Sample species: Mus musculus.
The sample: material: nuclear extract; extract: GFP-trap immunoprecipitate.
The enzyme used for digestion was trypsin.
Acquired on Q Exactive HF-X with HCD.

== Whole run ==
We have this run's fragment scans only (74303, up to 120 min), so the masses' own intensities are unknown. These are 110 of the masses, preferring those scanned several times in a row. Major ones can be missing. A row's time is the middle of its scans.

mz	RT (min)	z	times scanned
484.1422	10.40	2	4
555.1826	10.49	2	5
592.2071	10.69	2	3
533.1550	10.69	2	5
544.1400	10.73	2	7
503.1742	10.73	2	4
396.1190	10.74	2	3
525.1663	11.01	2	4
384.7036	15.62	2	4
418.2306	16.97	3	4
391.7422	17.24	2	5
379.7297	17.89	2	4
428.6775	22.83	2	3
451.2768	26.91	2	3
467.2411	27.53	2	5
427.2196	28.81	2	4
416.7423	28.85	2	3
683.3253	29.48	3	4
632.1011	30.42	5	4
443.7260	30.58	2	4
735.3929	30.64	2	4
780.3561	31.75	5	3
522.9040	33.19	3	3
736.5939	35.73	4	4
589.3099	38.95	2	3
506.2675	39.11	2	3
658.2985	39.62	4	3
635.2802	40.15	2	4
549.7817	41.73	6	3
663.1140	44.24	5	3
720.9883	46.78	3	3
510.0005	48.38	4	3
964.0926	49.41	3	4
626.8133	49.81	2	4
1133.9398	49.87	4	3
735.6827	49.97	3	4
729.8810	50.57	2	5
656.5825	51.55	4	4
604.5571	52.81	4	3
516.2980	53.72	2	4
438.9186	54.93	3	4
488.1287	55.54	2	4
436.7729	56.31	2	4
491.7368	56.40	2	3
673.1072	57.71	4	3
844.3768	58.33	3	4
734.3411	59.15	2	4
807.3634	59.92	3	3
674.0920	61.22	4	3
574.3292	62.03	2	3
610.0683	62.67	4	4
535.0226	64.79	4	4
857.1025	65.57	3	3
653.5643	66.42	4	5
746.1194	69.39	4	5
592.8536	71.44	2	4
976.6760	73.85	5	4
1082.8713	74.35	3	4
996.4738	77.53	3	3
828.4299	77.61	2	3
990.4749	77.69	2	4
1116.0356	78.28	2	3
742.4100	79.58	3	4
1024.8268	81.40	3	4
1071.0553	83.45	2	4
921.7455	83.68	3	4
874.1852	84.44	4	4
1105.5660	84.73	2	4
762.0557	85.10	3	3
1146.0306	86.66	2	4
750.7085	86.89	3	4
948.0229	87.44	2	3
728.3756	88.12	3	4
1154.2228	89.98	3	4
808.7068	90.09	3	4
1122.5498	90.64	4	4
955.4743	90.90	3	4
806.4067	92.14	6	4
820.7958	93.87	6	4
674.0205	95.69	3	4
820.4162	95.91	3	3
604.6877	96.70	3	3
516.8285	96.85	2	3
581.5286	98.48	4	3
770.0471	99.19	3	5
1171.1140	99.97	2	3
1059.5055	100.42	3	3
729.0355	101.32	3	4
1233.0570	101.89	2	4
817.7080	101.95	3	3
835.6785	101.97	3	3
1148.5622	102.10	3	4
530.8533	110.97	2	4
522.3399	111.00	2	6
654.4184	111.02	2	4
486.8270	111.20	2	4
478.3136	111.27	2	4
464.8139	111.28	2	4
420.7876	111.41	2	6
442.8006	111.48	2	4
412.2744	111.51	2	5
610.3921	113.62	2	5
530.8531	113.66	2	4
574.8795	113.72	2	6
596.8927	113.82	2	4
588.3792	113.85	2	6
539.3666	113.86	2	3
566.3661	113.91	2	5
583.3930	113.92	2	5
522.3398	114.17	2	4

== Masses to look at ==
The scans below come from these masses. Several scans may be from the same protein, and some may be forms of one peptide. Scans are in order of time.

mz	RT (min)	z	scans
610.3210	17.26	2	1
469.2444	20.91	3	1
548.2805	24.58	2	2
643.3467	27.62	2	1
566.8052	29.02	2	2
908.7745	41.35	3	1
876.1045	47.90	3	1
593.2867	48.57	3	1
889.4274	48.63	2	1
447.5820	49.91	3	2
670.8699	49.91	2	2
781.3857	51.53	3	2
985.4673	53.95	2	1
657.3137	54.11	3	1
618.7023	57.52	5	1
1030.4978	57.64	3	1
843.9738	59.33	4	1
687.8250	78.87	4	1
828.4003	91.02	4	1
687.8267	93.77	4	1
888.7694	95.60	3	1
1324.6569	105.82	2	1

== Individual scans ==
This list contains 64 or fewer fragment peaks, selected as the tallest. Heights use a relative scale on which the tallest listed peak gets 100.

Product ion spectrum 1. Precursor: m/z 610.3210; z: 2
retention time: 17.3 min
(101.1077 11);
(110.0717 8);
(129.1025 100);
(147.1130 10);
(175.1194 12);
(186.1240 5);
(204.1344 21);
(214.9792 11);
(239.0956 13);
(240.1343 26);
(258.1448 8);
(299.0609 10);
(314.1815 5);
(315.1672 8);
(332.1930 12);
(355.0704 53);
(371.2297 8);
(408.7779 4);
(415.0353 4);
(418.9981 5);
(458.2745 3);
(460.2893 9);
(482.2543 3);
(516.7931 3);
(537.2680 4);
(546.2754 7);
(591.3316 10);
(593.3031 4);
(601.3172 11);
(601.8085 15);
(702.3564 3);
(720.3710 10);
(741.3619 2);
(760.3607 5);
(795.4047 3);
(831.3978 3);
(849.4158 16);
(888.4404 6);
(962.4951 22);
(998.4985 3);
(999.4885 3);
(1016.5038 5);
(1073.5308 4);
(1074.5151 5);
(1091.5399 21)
Fragment assignments: {"147.1130": "y1 +K", "204.1344": "y2 +G", "332.1930": "y3 +Q", "460.2893": "y4 +K", "591.3316": "y5 +M", "720.3710": "y6 +E", "849.4158": "y7 +E", "962.4951": "y8 +I", "1091.5399": "y9 +E", "546.2754": "y9^2", "258.1448": "b2 +KE", "371.2297": "b3 +I", "760.3607": "b6 +EEM", "1016.5038": "b8 +KQ", "1073.5308": "b9 +G", "537.2680": "b9^2", "129.1025": "y1-H2O", "186.1240": "y2-H2O", "314.1815": "y3-H2O", "315.1672": "y3-NH3", "702.3564": "y6-H2O", "831.3978": "y7-H2O", "1074.5151": "y9-NH3", "240.1343": "b2-H2O", "998.4985": "b8-H2O", "999.4885": "b8-NH3", "101.1077": "a1", "601.3172": "precursor-H2O^2", "601.8085": "precursor-NH3^2"}
Peptide: KEIEEMKQGK
Match probability: 0.99

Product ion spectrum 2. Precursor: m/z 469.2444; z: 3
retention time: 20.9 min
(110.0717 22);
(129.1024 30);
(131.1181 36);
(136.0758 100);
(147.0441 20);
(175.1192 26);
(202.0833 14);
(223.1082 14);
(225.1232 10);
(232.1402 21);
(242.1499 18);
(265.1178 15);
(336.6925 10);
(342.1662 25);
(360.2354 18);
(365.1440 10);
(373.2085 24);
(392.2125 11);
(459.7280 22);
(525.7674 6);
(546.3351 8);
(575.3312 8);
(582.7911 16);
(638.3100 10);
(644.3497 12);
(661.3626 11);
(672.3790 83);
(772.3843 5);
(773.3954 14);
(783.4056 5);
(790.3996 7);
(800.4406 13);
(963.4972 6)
Fragment assignments: {"175.1192": "y1 +R", "232.1402": "y2 +G", "360.2354": "y3 +K", "575.3312": "y5 +TN", "672.3790": "y6 +P", "336.6925": "y6^2", "800.4406": "y7 +Q", "963.4972": "y8 +Y", "525.7674": "y9^2 +S", "582.7911": "y10^2 +N", "242.1499": "b2 +LQ", "783.4056": "y7-NH3", "392.2125": "y7-NH3^2", "638.3100": "y11-NH3^2", "225.1232": "b2-NH3", "202.0833": "int NS", "365.1440": "int NSY", "136.0758": "imm Y"}
Peptide: LQNSYQPTNKGR
Match probability: 0.99

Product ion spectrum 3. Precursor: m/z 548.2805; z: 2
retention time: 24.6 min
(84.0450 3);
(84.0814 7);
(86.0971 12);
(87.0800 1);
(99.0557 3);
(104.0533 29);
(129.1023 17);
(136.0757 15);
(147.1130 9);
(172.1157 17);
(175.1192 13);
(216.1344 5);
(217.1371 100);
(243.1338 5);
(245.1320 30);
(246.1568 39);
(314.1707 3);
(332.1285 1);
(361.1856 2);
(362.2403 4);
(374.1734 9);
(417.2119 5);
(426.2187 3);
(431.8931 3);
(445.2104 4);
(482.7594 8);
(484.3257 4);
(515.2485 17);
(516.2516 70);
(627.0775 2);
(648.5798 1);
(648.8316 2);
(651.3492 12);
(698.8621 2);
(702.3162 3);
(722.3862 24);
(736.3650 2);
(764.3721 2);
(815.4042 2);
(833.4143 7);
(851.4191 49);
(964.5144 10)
Fragment assignments: {"147.1130": "y1 +K", "362.2403": "y3 +SK", "651.3492": "y6 +MGT", "722.3862": "y7 +A", "426.2187": "y8^2 +E", "964.5144": "y9 +L", "482.7594": "y9^2", "245.1320": "b2 +ML", "374.1734": "b3 +E", "445.2104": "b4 +A", "129.1023": "y1-H2O", "833.4143": "y8-H2O", "417.2119": "y8-H2O^2", "217.1371": "a2", "216.1344": "int SK", "243.1338": "int LE", "314.1707": "int LEA", "332.1285": "int EAM", "84.0450": "imm E-H2O", "84.0814": "imm K-NH3", "86.0971": "imm L/I", "104.0533": "imm M"}
Peptide: MLEAMGTSKK
Match probability: 0.99

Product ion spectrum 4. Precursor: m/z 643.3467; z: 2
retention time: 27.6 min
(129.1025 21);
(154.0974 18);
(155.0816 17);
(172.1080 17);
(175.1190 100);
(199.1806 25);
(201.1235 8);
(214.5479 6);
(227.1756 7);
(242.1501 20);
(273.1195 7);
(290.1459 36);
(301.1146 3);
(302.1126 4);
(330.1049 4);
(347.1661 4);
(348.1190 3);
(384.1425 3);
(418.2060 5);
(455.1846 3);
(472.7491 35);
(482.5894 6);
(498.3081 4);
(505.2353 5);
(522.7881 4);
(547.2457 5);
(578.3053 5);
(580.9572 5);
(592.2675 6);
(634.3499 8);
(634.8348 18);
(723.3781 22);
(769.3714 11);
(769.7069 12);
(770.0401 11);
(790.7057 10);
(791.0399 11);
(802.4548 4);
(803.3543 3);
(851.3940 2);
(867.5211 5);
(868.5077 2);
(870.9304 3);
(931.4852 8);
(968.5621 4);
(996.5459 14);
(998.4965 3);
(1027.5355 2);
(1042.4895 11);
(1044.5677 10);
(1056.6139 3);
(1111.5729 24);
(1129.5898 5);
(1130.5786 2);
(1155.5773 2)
Fragment assignments: {"175.1190": "y1 +R", "290.1459": "y2 +D", "547.2457": "y4 +QE", "472.7491": "y7^2 +RQL", "227.1756": "b2 +LI", "498.3081": "b4 +DR", "996.5459": "b8", "1111.5729": "b9 +D", "273.1195": "y2-NH3", "1042.4895": "y8-NH3", "1155.5773": "y9-NH3", "199.1806": "a2", "634.8348": "precursor-NH3^2", "242.1501": "int QL"}
Peptide: LIDRQLQEDR
Match probability: 0.99

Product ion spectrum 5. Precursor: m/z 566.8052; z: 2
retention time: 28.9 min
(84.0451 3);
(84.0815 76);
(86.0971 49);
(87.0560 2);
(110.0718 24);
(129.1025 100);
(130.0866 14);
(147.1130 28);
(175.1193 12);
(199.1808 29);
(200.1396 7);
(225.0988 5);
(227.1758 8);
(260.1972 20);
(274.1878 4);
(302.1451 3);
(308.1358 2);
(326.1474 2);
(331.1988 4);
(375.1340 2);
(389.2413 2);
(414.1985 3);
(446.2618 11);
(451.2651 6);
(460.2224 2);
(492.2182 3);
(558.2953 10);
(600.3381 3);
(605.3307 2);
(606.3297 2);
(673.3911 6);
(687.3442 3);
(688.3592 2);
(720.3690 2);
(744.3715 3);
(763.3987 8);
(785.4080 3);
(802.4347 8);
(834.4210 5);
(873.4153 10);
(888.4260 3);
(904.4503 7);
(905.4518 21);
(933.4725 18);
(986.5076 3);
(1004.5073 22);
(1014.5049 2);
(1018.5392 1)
Fragment assignments: {"147.1130": "y1 +K", "260.1972": "y2 +L", "389.2413": "y3 +E", "446.2618": "y4 +G", "673.3911": "y6 +NI", "802.4347": "y7 +E", "933.4725": "y8 +M", "1004.5073": "y9 +A", "200.1396": "b2 +KA", "460.2224": "b4 +ME", "687.3442": "b6 +NI", "744.3715": "b7 +G", "873.4153": "b8 +E", "986.5076": "b9 +L", "129.1025": "y1-H2O", "130.0866": "y1-NH3", "785.4080": "y7-NH3", "558.2953": "precursor-NH3^2", "375.1340": "int MEN", "414.1985": "int ENIG", "84.0451": "imm E-H2O", "84.0815": "imm K-NH3", "86.0971": "imm L/I", "87.0560": "imm N"}
Peptide: KAMENIGELK
Match probability: 0.99

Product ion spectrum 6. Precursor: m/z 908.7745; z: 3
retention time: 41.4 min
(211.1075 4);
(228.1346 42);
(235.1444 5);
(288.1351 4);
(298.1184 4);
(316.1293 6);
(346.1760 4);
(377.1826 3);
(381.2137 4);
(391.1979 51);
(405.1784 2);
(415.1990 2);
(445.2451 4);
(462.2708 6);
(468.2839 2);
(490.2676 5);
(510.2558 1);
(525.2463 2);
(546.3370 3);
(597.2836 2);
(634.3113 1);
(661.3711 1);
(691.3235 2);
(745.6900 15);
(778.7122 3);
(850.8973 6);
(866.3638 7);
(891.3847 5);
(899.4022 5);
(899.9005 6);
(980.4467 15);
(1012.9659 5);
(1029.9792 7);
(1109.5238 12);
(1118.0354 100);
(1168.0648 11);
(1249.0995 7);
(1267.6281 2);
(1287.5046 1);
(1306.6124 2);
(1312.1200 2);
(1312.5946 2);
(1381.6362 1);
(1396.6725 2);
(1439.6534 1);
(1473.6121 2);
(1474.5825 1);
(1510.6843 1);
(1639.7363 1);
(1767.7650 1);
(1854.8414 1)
Fragment assignments: {"381.2137": "y3 +SFK", "510.2558": "y4 +E", "597.2836": "y5 +S", "1381.6362": "y12", "691.3235": "y12^2", "1510.6843": "y13 +E", "1639.7363": "y14 +E", "1767.7650": "y15 +Q", "1012.9659": "y17^2 +EK", "1118.0354": "y19^2 +PL", "778.7122": "y20^3 +V", "1249.0995": "y21^2 +Y", "228.1346": "b2 +LN", "391.1979": "b3 +Y", "490.2676": "b4 +V", "1109.5238": "y19-NH3^2", "211.1075": "b2-NH3", "462.2708": "a4", "377.1826": "int NYV", "468.2839": "int PLEK"}
Peptide: LNYVPLEKQEEERQEGGQSESFK
Match probability: 0.99

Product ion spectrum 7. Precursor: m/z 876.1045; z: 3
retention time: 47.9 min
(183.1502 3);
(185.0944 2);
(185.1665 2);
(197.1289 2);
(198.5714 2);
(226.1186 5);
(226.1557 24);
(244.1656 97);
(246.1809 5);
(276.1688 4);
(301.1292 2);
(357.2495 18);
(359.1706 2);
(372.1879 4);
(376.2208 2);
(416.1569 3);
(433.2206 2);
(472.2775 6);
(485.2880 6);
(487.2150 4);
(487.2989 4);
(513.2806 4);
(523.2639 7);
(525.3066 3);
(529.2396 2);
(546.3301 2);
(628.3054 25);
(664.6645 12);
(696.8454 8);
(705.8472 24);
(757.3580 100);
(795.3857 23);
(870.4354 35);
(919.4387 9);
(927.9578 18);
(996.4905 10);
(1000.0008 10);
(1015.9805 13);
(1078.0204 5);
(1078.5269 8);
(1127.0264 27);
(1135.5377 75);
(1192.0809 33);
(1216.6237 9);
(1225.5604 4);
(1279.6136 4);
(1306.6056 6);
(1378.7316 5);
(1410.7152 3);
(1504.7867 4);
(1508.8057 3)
Fragment assignments: {"244.1656": "y2 +PK", "357.2495": "y3 +I", "472.2775": "y4 +D", "1216.6237": "y10", "1000.0008": "y16^2", "513.2806": "b4", "628.3054": "b5 +D", "523.2639": "b8^2 +FNR", "705.8472": "b11^2 +HLD", "927.9578": "b15^2", "996.4905": "b16^2 +H", "1078.0204": "b17^2 +Y", "1135.5377": "b18^2 +D", "1192.0809": "b19^2 +I", "226.1557": "y2-H2O", "757.3580": "b6-H2O", "696.8454": "b11-H2O^2", "919.4387": "b15-NH3^2", "1127.0264": "b18-NH3^2", "870.4354": "precursor-NH3^3", "301.1292": "int HY", "416.1569": "int HYD", "529.2396": "int HYDI", "1078.5269": "b17^2 iso1"}
Peptide: QRVEDFNRHLDTLTEHYDIPK
Match probability: 0.90

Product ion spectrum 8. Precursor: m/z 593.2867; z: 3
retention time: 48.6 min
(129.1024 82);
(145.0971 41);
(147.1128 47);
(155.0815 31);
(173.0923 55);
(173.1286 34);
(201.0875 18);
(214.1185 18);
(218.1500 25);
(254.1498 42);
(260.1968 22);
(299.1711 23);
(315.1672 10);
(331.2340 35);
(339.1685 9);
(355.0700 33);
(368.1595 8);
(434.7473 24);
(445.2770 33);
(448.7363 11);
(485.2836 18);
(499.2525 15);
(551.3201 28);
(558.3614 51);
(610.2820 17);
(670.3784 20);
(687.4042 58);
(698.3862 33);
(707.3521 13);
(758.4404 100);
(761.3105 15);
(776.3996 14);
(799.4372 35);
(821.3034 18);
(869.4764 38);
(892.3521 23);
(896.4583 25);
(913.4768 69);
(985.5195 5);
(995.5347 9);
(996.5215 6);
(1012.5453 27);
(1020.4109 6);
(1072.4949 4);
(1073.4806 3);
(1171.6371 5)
Fragment assignments: {"147.1128": "y1 +K", "260.1968": "y2 +L", "331.2340": "y3 +A", "445.2770": "y4 +N", "558.3614": "y5 +L", "687.4042": "y6 +E", "758.4404": "y7 +A", "892.3521": "b8", "1020.4109": "b9 +Q", "129.1024": "y1-H2O", "670.3784": "y6-NH3", "869.4764": "y8-NH3", "434.7473": "y8-H2O^2", "299.1711": "int LNA"}
Peptide: MKEEMDGAQAELNALK
Match probability: 0.99
Another precursor seems to contribute: ATVNTFGYIAK (2+), giving b2 173.0923, y2 218.1500, y5 551.3201, y6 698.3862, y7 799.4372, y8 913.4768, y9 1012.5453

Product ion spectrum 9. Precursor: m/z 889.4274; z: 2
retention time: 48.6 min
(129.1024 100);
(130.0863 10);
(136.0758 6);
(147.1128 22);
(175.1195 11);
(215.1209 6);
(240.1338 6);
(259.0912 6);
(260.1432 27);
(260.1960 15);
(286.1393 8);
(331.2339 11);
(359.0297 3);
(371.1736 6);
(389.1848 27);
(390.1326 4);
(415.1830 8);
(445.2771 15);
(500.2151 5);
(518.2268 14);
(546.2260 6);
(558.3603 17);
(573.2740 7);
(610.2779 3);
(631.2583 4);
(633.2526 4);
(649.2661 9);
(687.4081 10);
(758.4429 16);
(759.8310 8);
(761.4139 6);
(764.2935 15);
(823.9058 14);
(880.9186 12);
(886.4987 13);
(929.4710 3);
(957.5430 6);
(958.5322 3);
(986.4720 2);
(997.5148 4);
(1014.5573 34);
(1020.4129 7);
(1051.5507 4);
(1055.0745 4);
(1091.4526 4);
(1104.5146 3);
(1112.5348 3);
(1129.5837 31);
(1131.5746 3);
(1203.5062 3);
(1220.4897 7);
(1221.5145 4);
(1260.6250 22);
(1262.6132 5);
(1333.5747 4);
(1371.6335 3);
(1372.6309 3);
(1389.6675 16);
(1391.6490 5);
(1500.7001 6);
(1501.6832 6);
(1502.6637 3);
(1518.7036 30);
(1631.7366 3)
The same neutral mass as scan 8, at another charge and at about the same time. Shared peaks include that scan's b9, y1, y2, y3, y4, y5, y6 and y7.
Fragment assignments: {"147.1128": "y1 +K", "260.1960": "y2 +L", "331.2339": "y3 +A", "445.2771": "y4 +N", "558.3603": "y5 +L", "687.4081": "y6 +E", "758.4429": "y7 +A", "886.4987": "y8 +Q", "957.5430": "y9 +A", "1014.5573": "y10 +G", "1129.5837": "y11 +D", "1260.6250": "y12 +M", "1389.6675": "y13 +E", "1518.7036": "y14 +E", "823.9058": "y15^2 +K", "260.1432": "b2 +MK", "389.1848": "b3 +E", "518.2268": "b4 +E", "649.2661": "b5 +M", "764.2935": "b6 +D", "1020.4129": "b9 +GAQ", "1091.4526": "b10 +A", "546.2260": "b10^2", "1220.4897": "b11 +E", "1333.5747": "b12 +L", "759.8310": "b14^2 +NA", "1631.7366": "b15 +L", "129.1024": "y1-H2O", "130.0863": "y1-NH3", "1372.6309": "y13-NH3", "1500.7001": "y14-H2O", "1501.6832": "y14-NH3", "371.1736": "b3-H2O", "500.2151": "b4-H2O", "631.2583": "b5-H2O", "880.9186": "precursor-NH3^2", "259.0912": "int EE", "390.1326": "int EEM"}
Peptide: MKEEMDGAQAELNALK
Match probability: 0.99

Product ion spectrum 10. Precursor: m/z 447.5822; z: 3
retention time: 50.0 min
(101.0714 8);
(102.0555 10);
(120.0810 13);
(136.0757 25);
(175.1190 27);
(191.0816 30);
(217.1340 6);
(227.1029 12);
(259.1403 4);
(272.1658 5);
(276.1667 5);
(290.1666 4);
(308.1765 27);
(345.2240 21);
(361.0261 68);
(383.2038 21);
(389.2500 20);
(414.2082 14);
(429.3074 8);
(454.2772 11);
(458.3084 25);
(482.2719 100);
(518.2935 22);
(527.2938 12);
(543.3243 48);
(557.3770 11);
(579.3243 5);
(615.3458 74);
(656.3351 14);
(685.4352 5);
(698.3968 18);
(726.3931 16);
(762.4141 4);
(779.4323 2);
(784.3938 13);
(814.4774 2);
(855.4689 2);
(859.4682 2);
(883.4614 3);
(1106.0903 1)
Fragment assignments: {"175.1190": "y1 +R", "276.1667": "y2 +T", "389.2500": "y3 +I", "518.2935": "y4 +E", "615.3458": "y5 +P", "308.1765": "y5^2", "762.4141": "y6 +F", "859.4682": "y7 +P", "383.2038": "b3 +RPE", "482.2719": "b4 +V", "579.3243": "b5 +P", "290.1666": "b5^2", "726.3931": "b6 +F", "259.1403": "y2-NH3", "454.2772": "a4", "698.3968": "a6", "227.1029": "int PE", "102.0555": "imm E", "120.0810": "imm F"}
Peptide: RPEVPFPEITR
Match probability: 0.99

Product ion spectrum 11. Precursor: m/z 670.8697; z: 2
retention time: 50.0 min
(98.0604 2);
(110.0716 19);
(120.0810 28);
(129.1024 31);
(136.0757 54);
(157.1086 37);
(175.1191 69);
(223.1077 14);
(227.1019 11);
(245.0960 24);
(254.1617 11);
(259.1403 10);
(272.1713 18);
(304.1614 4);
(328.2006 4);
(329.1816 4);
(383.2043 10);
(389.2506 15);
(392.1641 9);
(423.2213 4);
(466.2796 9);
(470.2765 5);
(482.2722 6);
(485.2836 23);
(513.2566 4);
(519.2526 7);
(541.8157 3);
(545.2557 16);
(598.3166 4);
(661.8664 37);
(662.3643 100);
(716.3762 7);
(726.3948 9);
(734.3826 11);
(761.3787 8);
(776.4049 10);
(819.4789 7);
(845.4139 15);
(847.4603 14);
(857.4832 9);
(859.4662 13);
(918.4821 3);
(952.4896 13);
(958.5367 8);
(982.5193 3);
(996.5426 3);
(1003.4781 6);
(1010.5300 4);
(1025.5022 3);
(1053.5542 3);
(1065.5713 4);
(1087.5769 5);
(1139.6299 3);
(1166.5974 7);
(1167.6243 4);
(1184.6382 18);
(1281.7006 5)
Same neutral mass as scan 10, at another charge and at about the same time. Shared peaks include scan 10's b3, b4, b6, y1, y3 and y7.
Fragment assignments: {"175.1191": "y1 +R", "389.2506": "y3 +IT", "859.4662": "y7", "958.5367": "y8 +V", "1087.5769": "y9 +E", "1184.6382": "y10 +P", "254.1617": "b2 +RP", "383.2043": "b3 +E", "482.2722": "b4 +V", "726.3948": "b6 +PF", "952.4896": "b8 +PE", "1065.5713": "b9 +I", "157.1086": "y1-H2O", "259.1403": "y2-NH3", "598.3166": "y5-NH3", "661.8664": "precursor-H2O^2", "227.1019": "int PE", "423.2213": "int PEVP", "120.0810": "imm F"}
Peptide: RPEVPFPEITR
Match probability: 0.99

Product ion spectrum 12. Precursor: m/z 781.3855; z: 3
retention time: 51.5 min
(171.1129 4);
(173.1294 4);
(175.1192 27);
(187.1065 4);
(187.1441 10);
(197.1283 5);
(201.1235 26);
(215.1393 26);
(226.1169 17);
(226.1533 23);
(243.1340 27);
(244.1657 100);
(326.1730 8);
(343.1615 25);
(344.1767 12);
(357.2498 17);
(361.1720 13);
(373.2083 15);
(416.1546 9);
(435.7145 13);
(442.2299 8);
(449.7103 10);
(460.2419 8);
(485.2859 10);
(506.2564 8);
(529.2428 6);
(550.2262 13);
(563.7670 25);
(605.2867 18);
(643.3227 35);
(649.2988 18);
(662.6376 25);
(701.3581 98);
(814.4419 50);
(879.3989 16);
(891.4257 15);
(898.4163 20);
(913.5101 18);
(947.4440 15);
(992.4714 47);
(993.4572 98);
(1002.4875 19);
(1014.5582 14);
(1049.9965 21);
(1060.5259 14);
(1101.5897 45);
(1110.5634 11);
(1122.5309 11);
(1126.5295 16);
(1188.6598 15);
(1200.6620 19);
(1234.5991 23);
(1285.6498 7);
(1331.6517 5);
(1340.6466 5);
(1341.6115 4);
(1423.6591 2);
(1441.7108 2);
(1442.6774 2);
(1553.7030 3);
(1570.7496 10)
Relative to scan 7, the neutral mass is about 284.16 Da lighter. The peaks in common include scan 7's y2 and y3. Moved by the same mass, divided by the ion's charge: that scan's b11^2 to 563.7670 (b9^2 here), b18^2 to 993.4572 (b16^2 here), b19^2 to 1049.9965 (b17^2 here).
Fragment assignments: {"244.1657": "y2 +PK", "357.2498": "y3 +I", "1002.4875": "y8", "1331.6517": "y11 +DTL", "898.4163": "b7", "449.7103": "b7^2", "506.2564": "b8^2 +L", "1126.5295": "b9 +D", "563.7670": "b9^2", "1340.6466": "b11 +TL", "1441.7108": "b12 +T", "1570.7496": "b13 +E", "993.4572": "b16^2 +HYD", "1049.9965": "b17^2 +I", "226.1533": "y2-H2O", "605.2867": "b10-H2O^2", "201.1235": "a2", "326.1730": "int DIP", "416.1546": "int HYD", "529.2428": "int HYDI"}
Peptide: VEDFNRHLDTLTEHYDIPK
Match probability: 0.90
Another precursor seems to contribute: SSSVVSTVLPGPSSTR (2+), giving y1 175.1192, b4 361.1720, b5 460.2419, y7 701.3581, y8 814.4419, y9 913.5101, y10 1014.5582, y11 1101.5897, y12 1200.6620

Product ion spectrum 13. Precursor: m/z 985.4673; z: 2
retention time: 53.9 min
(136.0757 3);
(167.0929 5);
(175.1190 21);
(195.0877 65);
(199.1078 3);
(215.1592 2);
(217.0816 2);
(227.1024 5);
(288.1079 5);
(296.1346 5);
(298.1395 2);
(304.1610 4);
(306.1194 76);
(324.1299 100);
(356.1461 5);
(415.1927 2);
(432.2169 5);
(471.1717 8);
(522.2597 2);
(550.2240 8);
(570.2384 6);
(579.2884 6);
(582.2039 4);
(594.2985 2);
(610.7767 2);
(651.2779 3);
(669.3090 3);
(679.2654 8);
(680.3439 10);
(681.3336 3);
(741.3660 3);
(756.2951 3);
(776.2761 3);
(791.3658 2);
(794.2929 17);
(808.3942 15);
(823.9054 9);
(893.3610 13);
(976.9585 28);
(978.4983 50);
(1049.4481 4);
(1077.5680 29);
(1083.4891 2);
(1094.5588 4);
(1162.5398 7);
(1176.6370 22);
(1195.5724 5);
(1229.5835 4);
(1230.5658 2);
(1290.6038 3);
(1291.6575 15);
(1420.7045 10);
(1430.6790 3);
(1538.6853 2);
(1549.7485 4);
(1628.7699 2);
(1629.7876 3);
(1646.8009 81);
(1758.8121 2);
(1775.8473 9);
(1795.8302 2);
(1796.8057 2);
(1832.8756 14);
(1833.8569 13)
Fragment assignments: {"175.1190": "y1 +R", "304.1610": "y2 +E", "432.2169": "y3 +Q", "579.2884": "y4 +F", "680.3439": "y5 +T", "808.3942": "y6 +Q", "978.4983": "y8 +GL", "1077.5680": "y9 +V", "1176.6370": "y10 +V", "1291.6575": "y11 +D", "1420.7045": "y12 +E", "1549.7485": "y13 +E", "1646.8009": "y14 +P", "823.9054": "y14^2", "1775.8473": "y15 +E", "1832.8756": "y16 +G", "195.0877": "b2 +HG", "324.1299": "b3 +E", "550.2240": "b5 +PE", "679.2654": "b6 +E", "794.2929": "b7 +D", "893.3610": "b8 +V", "1049.4481": "b10 +VG", "1162.5398": "b11 +L", "1290.6038": "b12 +Q", "1795.8302": "b16", "415.1927": "y3-NH3", "791.3658": "y6-NH3", "1628.7699": "y14-H2O", "1629.7876": "y14-NH3", "1758.8121": "y15-NH3", "306.1194": "b3-H2O", "776.2761": "b7-H2O", "167.0929": "a2", "296.1346": "a3", "976.9585": "precursor-NH3^2", "199.1078": "int EP-CO", "227.1024": "int EP", "356.1461": "int EPE", "471.1717": "int PEED", "570.2384": "int PEEDV", "669.3090": "int PEEDVV"}
Peptide: HGEPEEDVVGLQTFQER
Match probability: 0.99

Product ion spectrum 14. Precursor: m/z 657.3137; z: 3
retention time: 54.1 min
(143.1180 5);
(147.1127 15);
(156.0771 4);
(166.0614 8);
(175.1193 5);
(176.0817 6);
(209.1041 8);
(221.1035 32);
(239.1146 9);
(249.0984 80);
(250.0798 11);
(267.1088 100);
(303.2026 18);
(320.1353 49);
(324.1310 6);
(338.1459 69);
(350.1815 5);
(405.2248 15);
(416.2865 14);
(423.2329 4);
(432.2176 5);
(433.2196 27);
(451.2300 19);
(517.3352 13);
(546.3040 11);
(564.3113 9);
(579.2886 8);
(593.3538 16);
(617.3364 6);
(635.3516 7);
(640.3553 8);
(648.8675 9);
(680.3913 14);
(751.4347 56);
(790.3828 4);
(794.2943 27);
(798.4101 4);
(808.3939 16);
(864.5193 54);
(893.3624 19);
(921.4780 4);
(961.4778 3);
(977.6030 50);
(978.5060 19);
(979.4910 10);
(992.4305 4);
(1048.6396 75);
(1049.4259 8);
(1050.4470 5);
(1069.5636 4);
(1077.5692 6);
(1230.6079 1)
The same neutral mass as scan 13, in a different charge state and at about the same time. Shared peaks include scan 13's b7, b8, y1, y3, y4, y6, y8 and y9.
Fragment assignments: {"175.1193": "y1 +R", "432.2176": "y3 +QE", "579.2886": "y4 +F", "808.3939": "y6 +QT", "921.4780": "y7 +L", "978.5060": "y8 +G", "1077.5692": "y9 +V", "324.1310": "b3 +HGE", "794.2943": "b7", "893.3624": "b8 +V", "992.4305": "b9 +V", "790.3828": "y6-H2O", "961.4778": "y8-NH3"}
Peptide: HGEPEEDVVGLQTFQER
Match probability: 0.90
Another precursor seems to contribute: EHALLAYTLGVK (2+), giving y1 147.1127, b2 267.1088, y3 303.2026, b3 338.1459, y4 416.2865, b4 451.2300, y5 517.3352, b5 564.3113, b6 635.3516, y7 751.4347, b7 798.4101, y8 864.5193, y9 977.6030, y10 1048.6396, b10 1069.5636

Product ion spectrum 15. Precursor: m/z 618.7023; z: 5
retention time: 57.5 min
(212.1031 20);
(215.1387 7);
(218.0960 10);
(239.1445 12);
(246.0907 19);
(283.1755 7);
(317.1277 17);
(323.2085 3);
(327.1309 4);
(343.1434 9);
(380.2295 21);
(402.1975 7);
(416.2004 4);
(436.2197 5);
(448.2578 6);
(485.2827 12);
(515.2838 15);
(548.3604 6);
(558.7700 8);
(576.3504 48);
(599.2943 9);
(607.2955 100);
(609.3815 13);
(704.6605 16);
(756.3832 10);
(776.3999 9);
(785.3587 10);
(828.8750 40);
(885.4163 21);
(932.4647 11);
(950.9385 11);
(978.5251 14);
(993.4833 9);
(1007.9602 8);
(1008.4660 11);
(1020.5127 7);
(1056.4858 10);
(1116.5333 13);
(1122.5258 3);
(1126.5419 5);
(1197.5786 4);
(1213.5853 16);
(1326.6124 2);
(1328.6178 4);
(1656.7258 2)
Fragment assignments: {"932.4647": "y7", "1126.5419": "y9 +GH", "1197.5786": "y10 +A", "599.2943": "y10^2", "785.3587": "y13^2 +NEE", "828.8750": "y14^2 +S", "885.4163": "y15^2 +L", "950.9385": "y16^2 +M", "1007.9602": "y17^2 +N", "1056.4858": "y18^2 +P", "704.6605": "y18^3", "283.1755": "b3 +KPG", "380.2295": "b4 +P", "239.1445": "b5^2 +P", "576.3504": "b6 +V", "978.5251": "b10", "212.1031": "int PN", "327.1309": "int DPN", "343.1434": "int PNM", "448.2578": "int PGPPV", "1008.4660": "y17^2 iso1"}
Peptide: KPGPPVLSSDPNMLSNEEAGHHFEQMLK
Match probability: 0.99
Another precursor seems to contribute: NMAVLDPPDADHLYSAK (3+), giving b2 246.0907, b3 317.1277, y10 1116.5333, y11 1213.5853, y12 1328.6178

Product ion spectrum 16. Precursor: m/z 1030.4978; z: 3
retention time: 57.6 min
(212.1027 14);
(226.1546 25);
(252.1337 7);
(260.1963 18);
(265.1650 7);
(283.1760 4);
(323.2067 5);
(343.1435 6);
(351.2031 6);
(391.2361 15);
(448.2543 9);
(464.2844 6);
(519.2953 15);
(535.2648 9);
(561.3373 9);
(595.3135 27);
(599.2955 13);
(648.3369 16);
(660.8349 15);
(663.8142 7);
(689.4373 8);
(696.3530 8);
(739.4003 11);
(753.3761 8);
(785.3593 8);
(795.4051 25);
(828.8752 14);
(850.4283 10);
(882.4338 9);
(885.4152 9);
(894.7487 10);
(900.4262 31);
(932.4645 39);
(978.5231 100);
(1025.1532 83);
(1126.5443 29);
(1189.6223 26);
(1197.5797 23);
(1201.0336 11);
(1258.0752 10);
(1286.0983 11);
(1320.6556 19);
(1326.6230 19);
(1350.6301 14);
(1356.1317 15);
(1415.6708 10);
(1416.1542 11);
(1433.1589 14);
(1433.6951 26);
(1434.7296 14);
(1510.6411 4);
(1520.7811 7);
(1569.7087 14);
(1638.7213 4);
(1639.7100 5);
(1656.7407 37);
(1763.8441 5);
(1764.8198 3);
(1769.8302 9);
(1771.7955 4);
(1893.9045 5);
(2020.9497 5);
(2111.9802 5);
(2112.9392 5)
Same neutral mass as scan 15, at another charge and at about the same time. Recurring here: that scan's b10, y7, y9, y10, y10^2, y13^2, y14^2 and y15^2.
Fragment assignments: {"260.1963": "y2 +LK", "391.2361": "y3 +M", "519.2953": "y4 +Q", "648.3369": "y5 +E", "795.4051": "y6 +F", "932.4645": "y7 +H", "535.2648": "y8^2 +H", "1126.5443": "y9 +G", "1197.5797": "y10 +A", "599.2955": "y10^2", "1326.6230": "y11 +E", "663.8142": "y11^2", "1569.7087": "y13 +NE", "785.3593": "y13^2", "1656.7407": "y14 +S", "828.8752": "y14^2", "1769.8302": "y15 +L", "885.4152": "y15^2", "1201.0336": "y21^2", "226.1546": "b2 +KP", "283.1760": "b3 +G", "689.4373": "b7", "978.5231": "b10 +SSD", "1189.6223": "b12 +PN", "595.3135": "b12^2", "1320.6556": "b13 +M", "660.8349": "b13^2", "1520.7811": "b15 +LS", "882.4338": "b17^2 +NE", "2020.9497": "b20 +EAG", "1286.0983": "b24^2", "1638.7213": "y14-H2O", "1639.7100": "y14-NH3", "265.1650": "b3-H2O", "212.1027": "int PN", "252.1337": "int PGP", "343.1435": "int PNM", "351.2031": "int GPPV", "448.2543": "int PGPPV", "561.3373": "int PGPPVL"}
Peptide: KPGPPVLSSDPNMLSNEEAGHHFEQMLK
Match probability: 0.99

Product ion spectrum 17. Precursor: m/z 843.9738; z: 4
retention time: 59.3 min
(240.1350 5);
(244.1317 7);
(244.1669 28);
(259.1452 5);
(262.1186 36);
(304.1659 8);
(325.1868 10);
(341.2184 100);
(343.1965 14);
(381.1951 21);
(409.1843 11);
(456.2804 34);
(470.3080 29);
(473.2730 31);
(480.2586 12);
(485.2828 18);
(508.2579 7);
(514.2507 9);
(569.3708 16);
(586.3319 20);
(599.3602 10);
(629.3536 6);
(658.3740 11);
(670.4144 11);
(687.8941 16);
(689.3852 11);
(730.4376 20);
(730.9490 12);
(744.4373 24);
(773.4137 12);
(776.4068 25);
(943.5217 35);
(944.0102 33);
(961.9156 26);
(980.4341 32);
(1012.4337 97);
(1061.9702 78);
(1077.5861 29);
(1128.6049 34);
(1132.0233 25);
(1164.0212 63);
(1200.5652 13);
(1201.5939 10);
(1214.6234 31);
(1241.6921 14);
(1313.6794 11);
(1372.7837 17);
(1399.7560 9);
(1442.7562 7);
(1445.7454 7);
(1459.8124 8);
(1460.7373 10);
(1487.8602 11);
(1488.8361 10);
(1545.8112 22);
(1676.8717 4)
Fragment assignments: {"244.1669": "y2 +PK", "341.2184": "y3 +P", "1077.5861": "y9", "1372.7837": "y12 +PVV", "1459.8124": "y13 +S", "943.5217": "y17^2", "629.3536": "y17^3", "343.1965": "b3 +VDK", "456.2804": "b4 +I", "569.3708": "b5 +I", "670.4144": "b6 +T", "687.8941": "b12^2", "1487.8602": "b13 +I", "744.4373": "b13^2", "325.1868": "b3-H2O", "514.2507": "int PITDS"}
Peptide: VDKIITPLNKDHIPITDSPVVVQQHMLPPK
Match probability: 0.90

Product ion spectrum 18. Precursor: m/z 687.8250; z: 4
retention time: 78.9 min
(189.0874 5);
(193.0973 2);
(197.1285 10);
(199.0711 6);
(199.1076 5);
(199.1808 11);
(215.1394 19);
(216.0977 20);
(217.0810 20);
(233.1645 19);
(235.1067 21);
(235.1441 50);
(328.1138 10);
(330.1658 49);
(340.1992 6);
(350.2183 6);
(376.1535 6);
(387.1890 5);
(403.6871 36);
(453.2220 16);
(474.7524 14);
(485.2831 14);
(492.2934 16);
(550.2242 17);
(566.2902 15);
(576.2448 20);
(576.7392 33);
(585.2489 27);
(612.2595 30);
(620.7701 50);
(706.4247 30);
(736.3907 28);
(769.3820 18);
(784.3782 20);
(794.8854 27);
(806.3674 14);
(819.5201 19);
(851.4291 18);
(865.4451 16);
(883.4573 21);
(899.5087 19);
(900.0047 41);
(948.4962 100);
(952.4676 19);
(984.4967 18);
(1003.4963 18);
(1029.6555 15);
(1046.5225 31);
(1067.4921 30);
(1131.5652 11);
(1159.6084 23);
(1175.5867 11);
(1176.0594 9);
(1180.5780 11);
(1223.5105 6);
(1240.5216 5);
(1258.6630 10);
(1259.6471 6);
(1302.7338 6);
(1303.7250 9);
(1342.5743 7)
Fragment assignments: {"736.3907": "y6", "865.4451": "y7 +E", "952.4676": "y8 +S", "1067.4921": "y9 +D", "1180.5780": "y10 +L", "585.2489": "b10^2", "1240.5216": "b11 +A", "620.7701": "b11^2", "1003.4963": "y9-CH4SO", "576.2448": "b10-H2O^2", "576.7392": "b10-NH3^2", "1223.5105": "b11-NH3", "612.2595": "b11-NH3^2", "330.1658": "int SEL", "376.1535": "int LM(+15.99)D", "387.1890": "int DAIS"}
Peptide: QYSHHSSVQDAISQLDSELM(+15.99)DITK
Match probability: 0.90

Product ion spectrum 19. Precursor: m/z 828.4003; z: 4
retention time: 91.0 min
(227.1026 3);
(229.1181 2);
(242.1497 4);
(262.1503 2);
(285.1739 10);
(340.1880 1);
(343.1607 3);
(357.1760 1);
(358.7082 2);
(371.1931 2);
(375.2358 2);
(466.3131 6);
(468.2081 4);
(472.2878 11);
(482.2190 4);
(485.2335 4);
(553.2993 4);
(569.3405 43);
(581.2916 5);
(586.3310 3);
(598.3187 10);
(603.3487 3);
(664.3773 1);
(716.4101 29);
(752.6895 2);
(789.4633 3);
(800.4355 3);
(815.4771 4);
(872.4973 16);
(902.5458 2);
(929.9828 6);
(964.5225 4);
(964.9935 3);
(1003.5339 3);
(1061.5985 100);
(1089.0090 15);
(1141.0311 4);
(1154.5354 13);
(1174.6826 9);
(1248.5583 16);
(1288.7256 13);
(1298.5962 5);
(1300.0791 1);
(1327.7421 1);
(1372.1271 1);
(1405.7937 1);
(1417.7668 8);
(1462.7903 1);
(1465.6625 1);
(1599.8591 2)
Fragment assignments: nothing assigned
Peptide: unassigned

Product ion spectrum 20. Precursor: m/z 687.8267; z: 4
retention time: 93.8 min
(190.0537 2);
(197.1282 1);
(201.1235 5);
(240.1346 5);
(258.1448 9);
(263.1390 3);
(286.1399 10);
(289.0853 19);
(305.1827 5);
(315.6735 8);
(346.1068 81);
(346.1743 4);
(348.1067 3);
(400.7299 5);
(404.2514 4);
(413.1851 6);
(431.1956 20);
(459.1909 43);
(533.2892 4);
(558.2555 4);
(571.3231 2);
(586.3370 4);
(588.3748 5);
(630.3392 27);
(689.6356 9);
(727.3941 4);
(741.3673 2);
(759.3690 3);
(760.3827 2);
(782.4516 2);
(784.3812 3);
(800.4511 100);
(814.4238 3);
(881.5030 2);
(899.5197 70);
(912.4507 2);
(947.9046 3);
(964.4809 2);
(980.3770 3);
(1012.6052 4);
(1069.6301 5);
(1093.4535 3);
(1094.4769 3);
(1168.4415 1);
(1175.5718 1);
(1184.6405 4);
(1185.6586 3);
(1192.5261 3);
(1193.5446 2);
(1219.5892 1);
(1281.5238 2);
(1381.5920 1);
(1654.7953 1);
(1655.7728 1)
Fragment assignments: {"533.2892": "y4", "630.3392": "y5 +P", "315.6735": "y5^2", "759.3690": "y6 +E", "201.1235": "b2 +VT", "1654.7953": "b14", "741.3673": "y6-H2O", "1192.5261": "y10-NH3", "346.1743": "b3-H2O"}
Peptide: VTYVVLDEADRMFDMGFEPQVMR
Match probability: 0.60
Competing matches: anything else (0.40)

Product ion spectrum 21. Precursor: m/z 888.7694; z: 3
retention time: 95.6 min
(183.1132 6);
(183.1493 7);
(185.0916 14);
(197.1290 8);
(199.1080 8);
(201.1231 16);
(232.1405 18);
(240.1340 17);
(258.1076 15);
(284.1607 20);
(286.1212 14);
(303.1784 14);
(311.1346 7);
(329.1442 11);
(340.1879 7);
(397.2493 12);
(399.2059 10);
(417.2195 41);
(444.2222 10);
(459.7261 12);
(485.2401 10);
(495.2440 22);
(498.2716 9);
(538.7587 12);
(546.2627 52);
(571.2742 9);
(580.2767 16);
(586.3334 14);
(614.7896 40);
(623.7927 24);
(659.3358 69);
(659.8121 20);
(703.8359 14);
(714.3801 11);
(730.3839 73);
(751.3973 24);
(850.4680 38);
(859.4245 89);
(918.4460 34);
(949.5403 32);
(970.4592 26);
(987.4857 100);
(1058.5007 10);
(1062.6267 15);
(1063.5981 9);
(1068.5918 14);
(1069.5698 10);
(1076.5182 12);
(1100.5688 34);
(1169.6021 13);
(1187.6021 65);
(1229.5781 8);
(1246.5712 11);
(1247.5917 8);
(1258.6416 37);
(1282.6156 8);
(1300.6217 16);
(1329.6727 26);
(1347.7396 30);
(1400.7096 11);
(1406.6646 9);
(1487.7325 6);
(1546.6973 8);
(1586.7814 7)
Fragment assignments: {"232.1405": "y2 +GR", "303.1784": "y3 +A", "417.2195": "y4 +N", "546.2627": "y5 +E", "730.3839": "y7 +AL", "859.4245": "y8 +E", "987.4857": "y9 +Q", "1100.5688": "y10 +L", "1187.6021": "y11 +S", "1258.6416": "y12 +A", "1329.6727": "y13 +A", "1400.7096": "y14 +A", "1487.7325": "y15 +S", "185.0916": "b2 +PS", "284.1607": "b3 +V", "397.2493": "b4 +L", "918.4460": "b9", "1076.5182": "b11 +AS", "1406.6646": "b15", "970.4592": "y9-NH3", "485.2401": "y9-H2O^2", "1169.6021": "y11-H2O", "1058.5007": "b11-H2O", "1246.5712": "b13-H2O", "183.1132": "int SL-H2O", "201.1231": "int SL", "258.1076": "int QE", "311.1346": "int QEA-H2O", "329.1442": "int QEA"}
Peptide: PSVLGSM(+15.99)MVASTSAAASLQEALENAGR
Match probability: 0.55
Competing matches: PSVLGSMM(+15.99)VASTSAAASLQEALENAGR (0.45)

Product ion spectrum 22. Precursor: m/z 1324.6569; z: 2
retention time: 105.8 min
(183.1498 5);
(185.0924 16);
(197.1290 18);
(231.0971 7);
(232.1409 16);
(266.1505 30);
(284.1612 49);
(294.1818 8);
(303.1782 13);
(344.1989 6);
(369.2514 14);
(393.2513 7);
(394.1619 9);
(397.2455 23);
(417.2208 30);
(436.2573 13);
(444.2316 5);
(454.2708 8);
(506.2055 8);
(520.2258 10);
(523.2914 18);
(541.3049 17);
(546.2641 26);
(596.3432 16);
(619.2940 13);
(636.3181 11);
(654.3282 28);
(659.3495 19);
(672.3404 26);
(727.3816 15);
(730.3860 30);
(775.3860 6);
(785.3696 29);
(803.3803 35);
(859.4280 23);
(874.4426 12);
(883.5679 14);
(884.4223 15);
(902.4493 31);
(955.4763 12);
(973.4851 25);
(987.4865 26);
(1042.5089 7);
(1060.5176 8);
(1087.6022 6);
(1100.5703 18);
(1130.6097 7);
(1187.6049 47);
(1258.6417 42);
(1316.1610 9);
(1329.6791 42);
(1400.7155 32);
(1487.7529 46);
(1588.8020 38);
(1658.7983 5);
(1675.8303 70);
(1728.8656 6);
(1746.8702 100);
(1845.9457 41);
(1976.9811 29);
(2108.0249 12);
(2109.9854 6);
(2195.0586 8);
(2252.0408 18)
Fragment assignments: {"232.1409": "y2 +GR", "303.1782": "y3 +A", "417.2208": "y4 +N", "546.2641": "y5 +E", "659.3495": "y6 +L", "730.3860": "y7 +A", "859.4280": "y8 +E", "987.4865": "y9 +Q", "1100.5703": "y10 +L", "1187.6049": "y11 +S", "1258.6417": "y12 +A", "1329.6791": "y13 +A", "1400.7155": "y14 +A", "1487.7529": "y15 +S", "1588.8020": "y16 +T", "1675.8303": "y17 +S", "1746.8702": "y18 +A", "1845.9457": "y19 +V", "1976.9811": "y20 +M", "2108.0249": "y21 +M", "2195.0586": "y22 +S", "185.0924": "b2 +PS", "284.1612": "b3 +V", "397.2455": "b4 +L", "454.2708": "b5 +G", "541.3049": "b6 +S", "672.3404": "b7 +M", "803.3803": "b8 +M", "902.4493": "b9 +V", "973.4851": "b10 +A", "1060.5176": "b11 +S", "1658.7983": "y17-NH3", "1728.8656": "y18-H2O", "266.1505": "b3-H2O", "436.2573": "b5-H2O", "523.2914": "b6-H2O", "654.3282": "b7-H2O", "785.3696": "b8-H2O", "955.4763": "b10-H2O", "1042.5089": "b11-H2O", "369.2514": "a4", "775.3860": "a8"}
Peptide: PSVLGSMMVASTSAAASLQEALENAGR
Match probability: 0.90
Competing matches: SPVLGSMMVASTSAAASLQEALENAGR (0.10)

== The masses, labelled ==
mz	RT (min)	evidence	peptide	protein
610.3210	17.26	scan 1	KEIEEMKQGK	Ddx46
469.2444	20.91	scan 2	LQNSYQPTNKGR	Ddx46
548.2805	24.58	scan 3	MLEAMGTSKK	Fam32a
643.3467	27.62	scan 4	LIDRQLQEDR	Nup155
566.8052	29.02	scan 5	KAMENIGELK	Ddx46
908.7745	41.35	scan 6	LNYVPLEKQEEERQEGGQSESFK	Ddx46
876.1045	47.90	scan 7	QRVEDFNRHLDTLTEHYDIPK	Fam32a
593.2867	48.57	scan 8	MKEEMDGAQAELNALK	Tsg101
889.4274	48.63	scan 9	MKEEMDGAQAELNALK	Tsg101
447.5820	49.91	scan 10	RPEVPFPEITR	Hmg20a
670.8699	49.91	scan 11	RPEVPFPEITR	Hmg20a
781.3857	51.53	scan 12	VEDFNRHLDTLTEHYDIPK	Fam32a
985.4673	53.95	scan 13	HGEPEEDVVGLQTFQER	Nup155
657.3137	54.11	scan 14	HGEPEEDVVGLQTFQER	Nup155
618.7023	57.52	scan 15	KPGPPVLSSDPNMLSNEEAGHHFEQMLK	Nup155
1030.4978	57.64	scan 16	KPGPPVLSSDPNMLSNEEAGHHFEQMLK	Nup155
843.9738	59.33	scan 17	VDKIITPLNKDHIPITDSPVVVQQHMLPPK	Nup155
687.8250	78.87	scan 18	QYSHHSSVQDAISQLDSELM(+15.99)DITK	Nup155
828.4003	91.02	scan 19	unassigned	-
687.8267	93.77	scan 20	VTYVVLDEADRMFDMGFEPQVMR (uncertain)	Ddx46, if the peptide is right
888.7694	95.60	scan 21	PSVLGSM(+15.99)MVASTSAAASLQEALENAGR (site uncertain)	Nup155
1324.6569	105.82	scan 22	PSVLGSMMVASTSAAASLQEALENAGR	Nup155

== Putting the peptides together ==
- Scans 1, 2, 5 and 6: 4 peptides of Probable ATP-dependent RNA helicase DDX46 (Ddx46, Q569Z5). These scans cover residues 177-196, 909-931 and 1017-1028 of its 1032 residues. Scan 20 may belong here too.
- Scans 3, 7 and 12: 3 peptides of Protein FAM32A (Fam32a, Q9CR80). These scans cover residues 37-46 and 87-107 of its 112 residues.
- Scans 4, 13, 14, 15, 16, 17, 18, 21 and 22: 6 peptides of Nuclear pore complex protein Nup155 (Nup155, Q99P88). These scans cover residues 2-38, 469-498, 952-968, 998-1025 and 1164-1187 of its 1391 residues.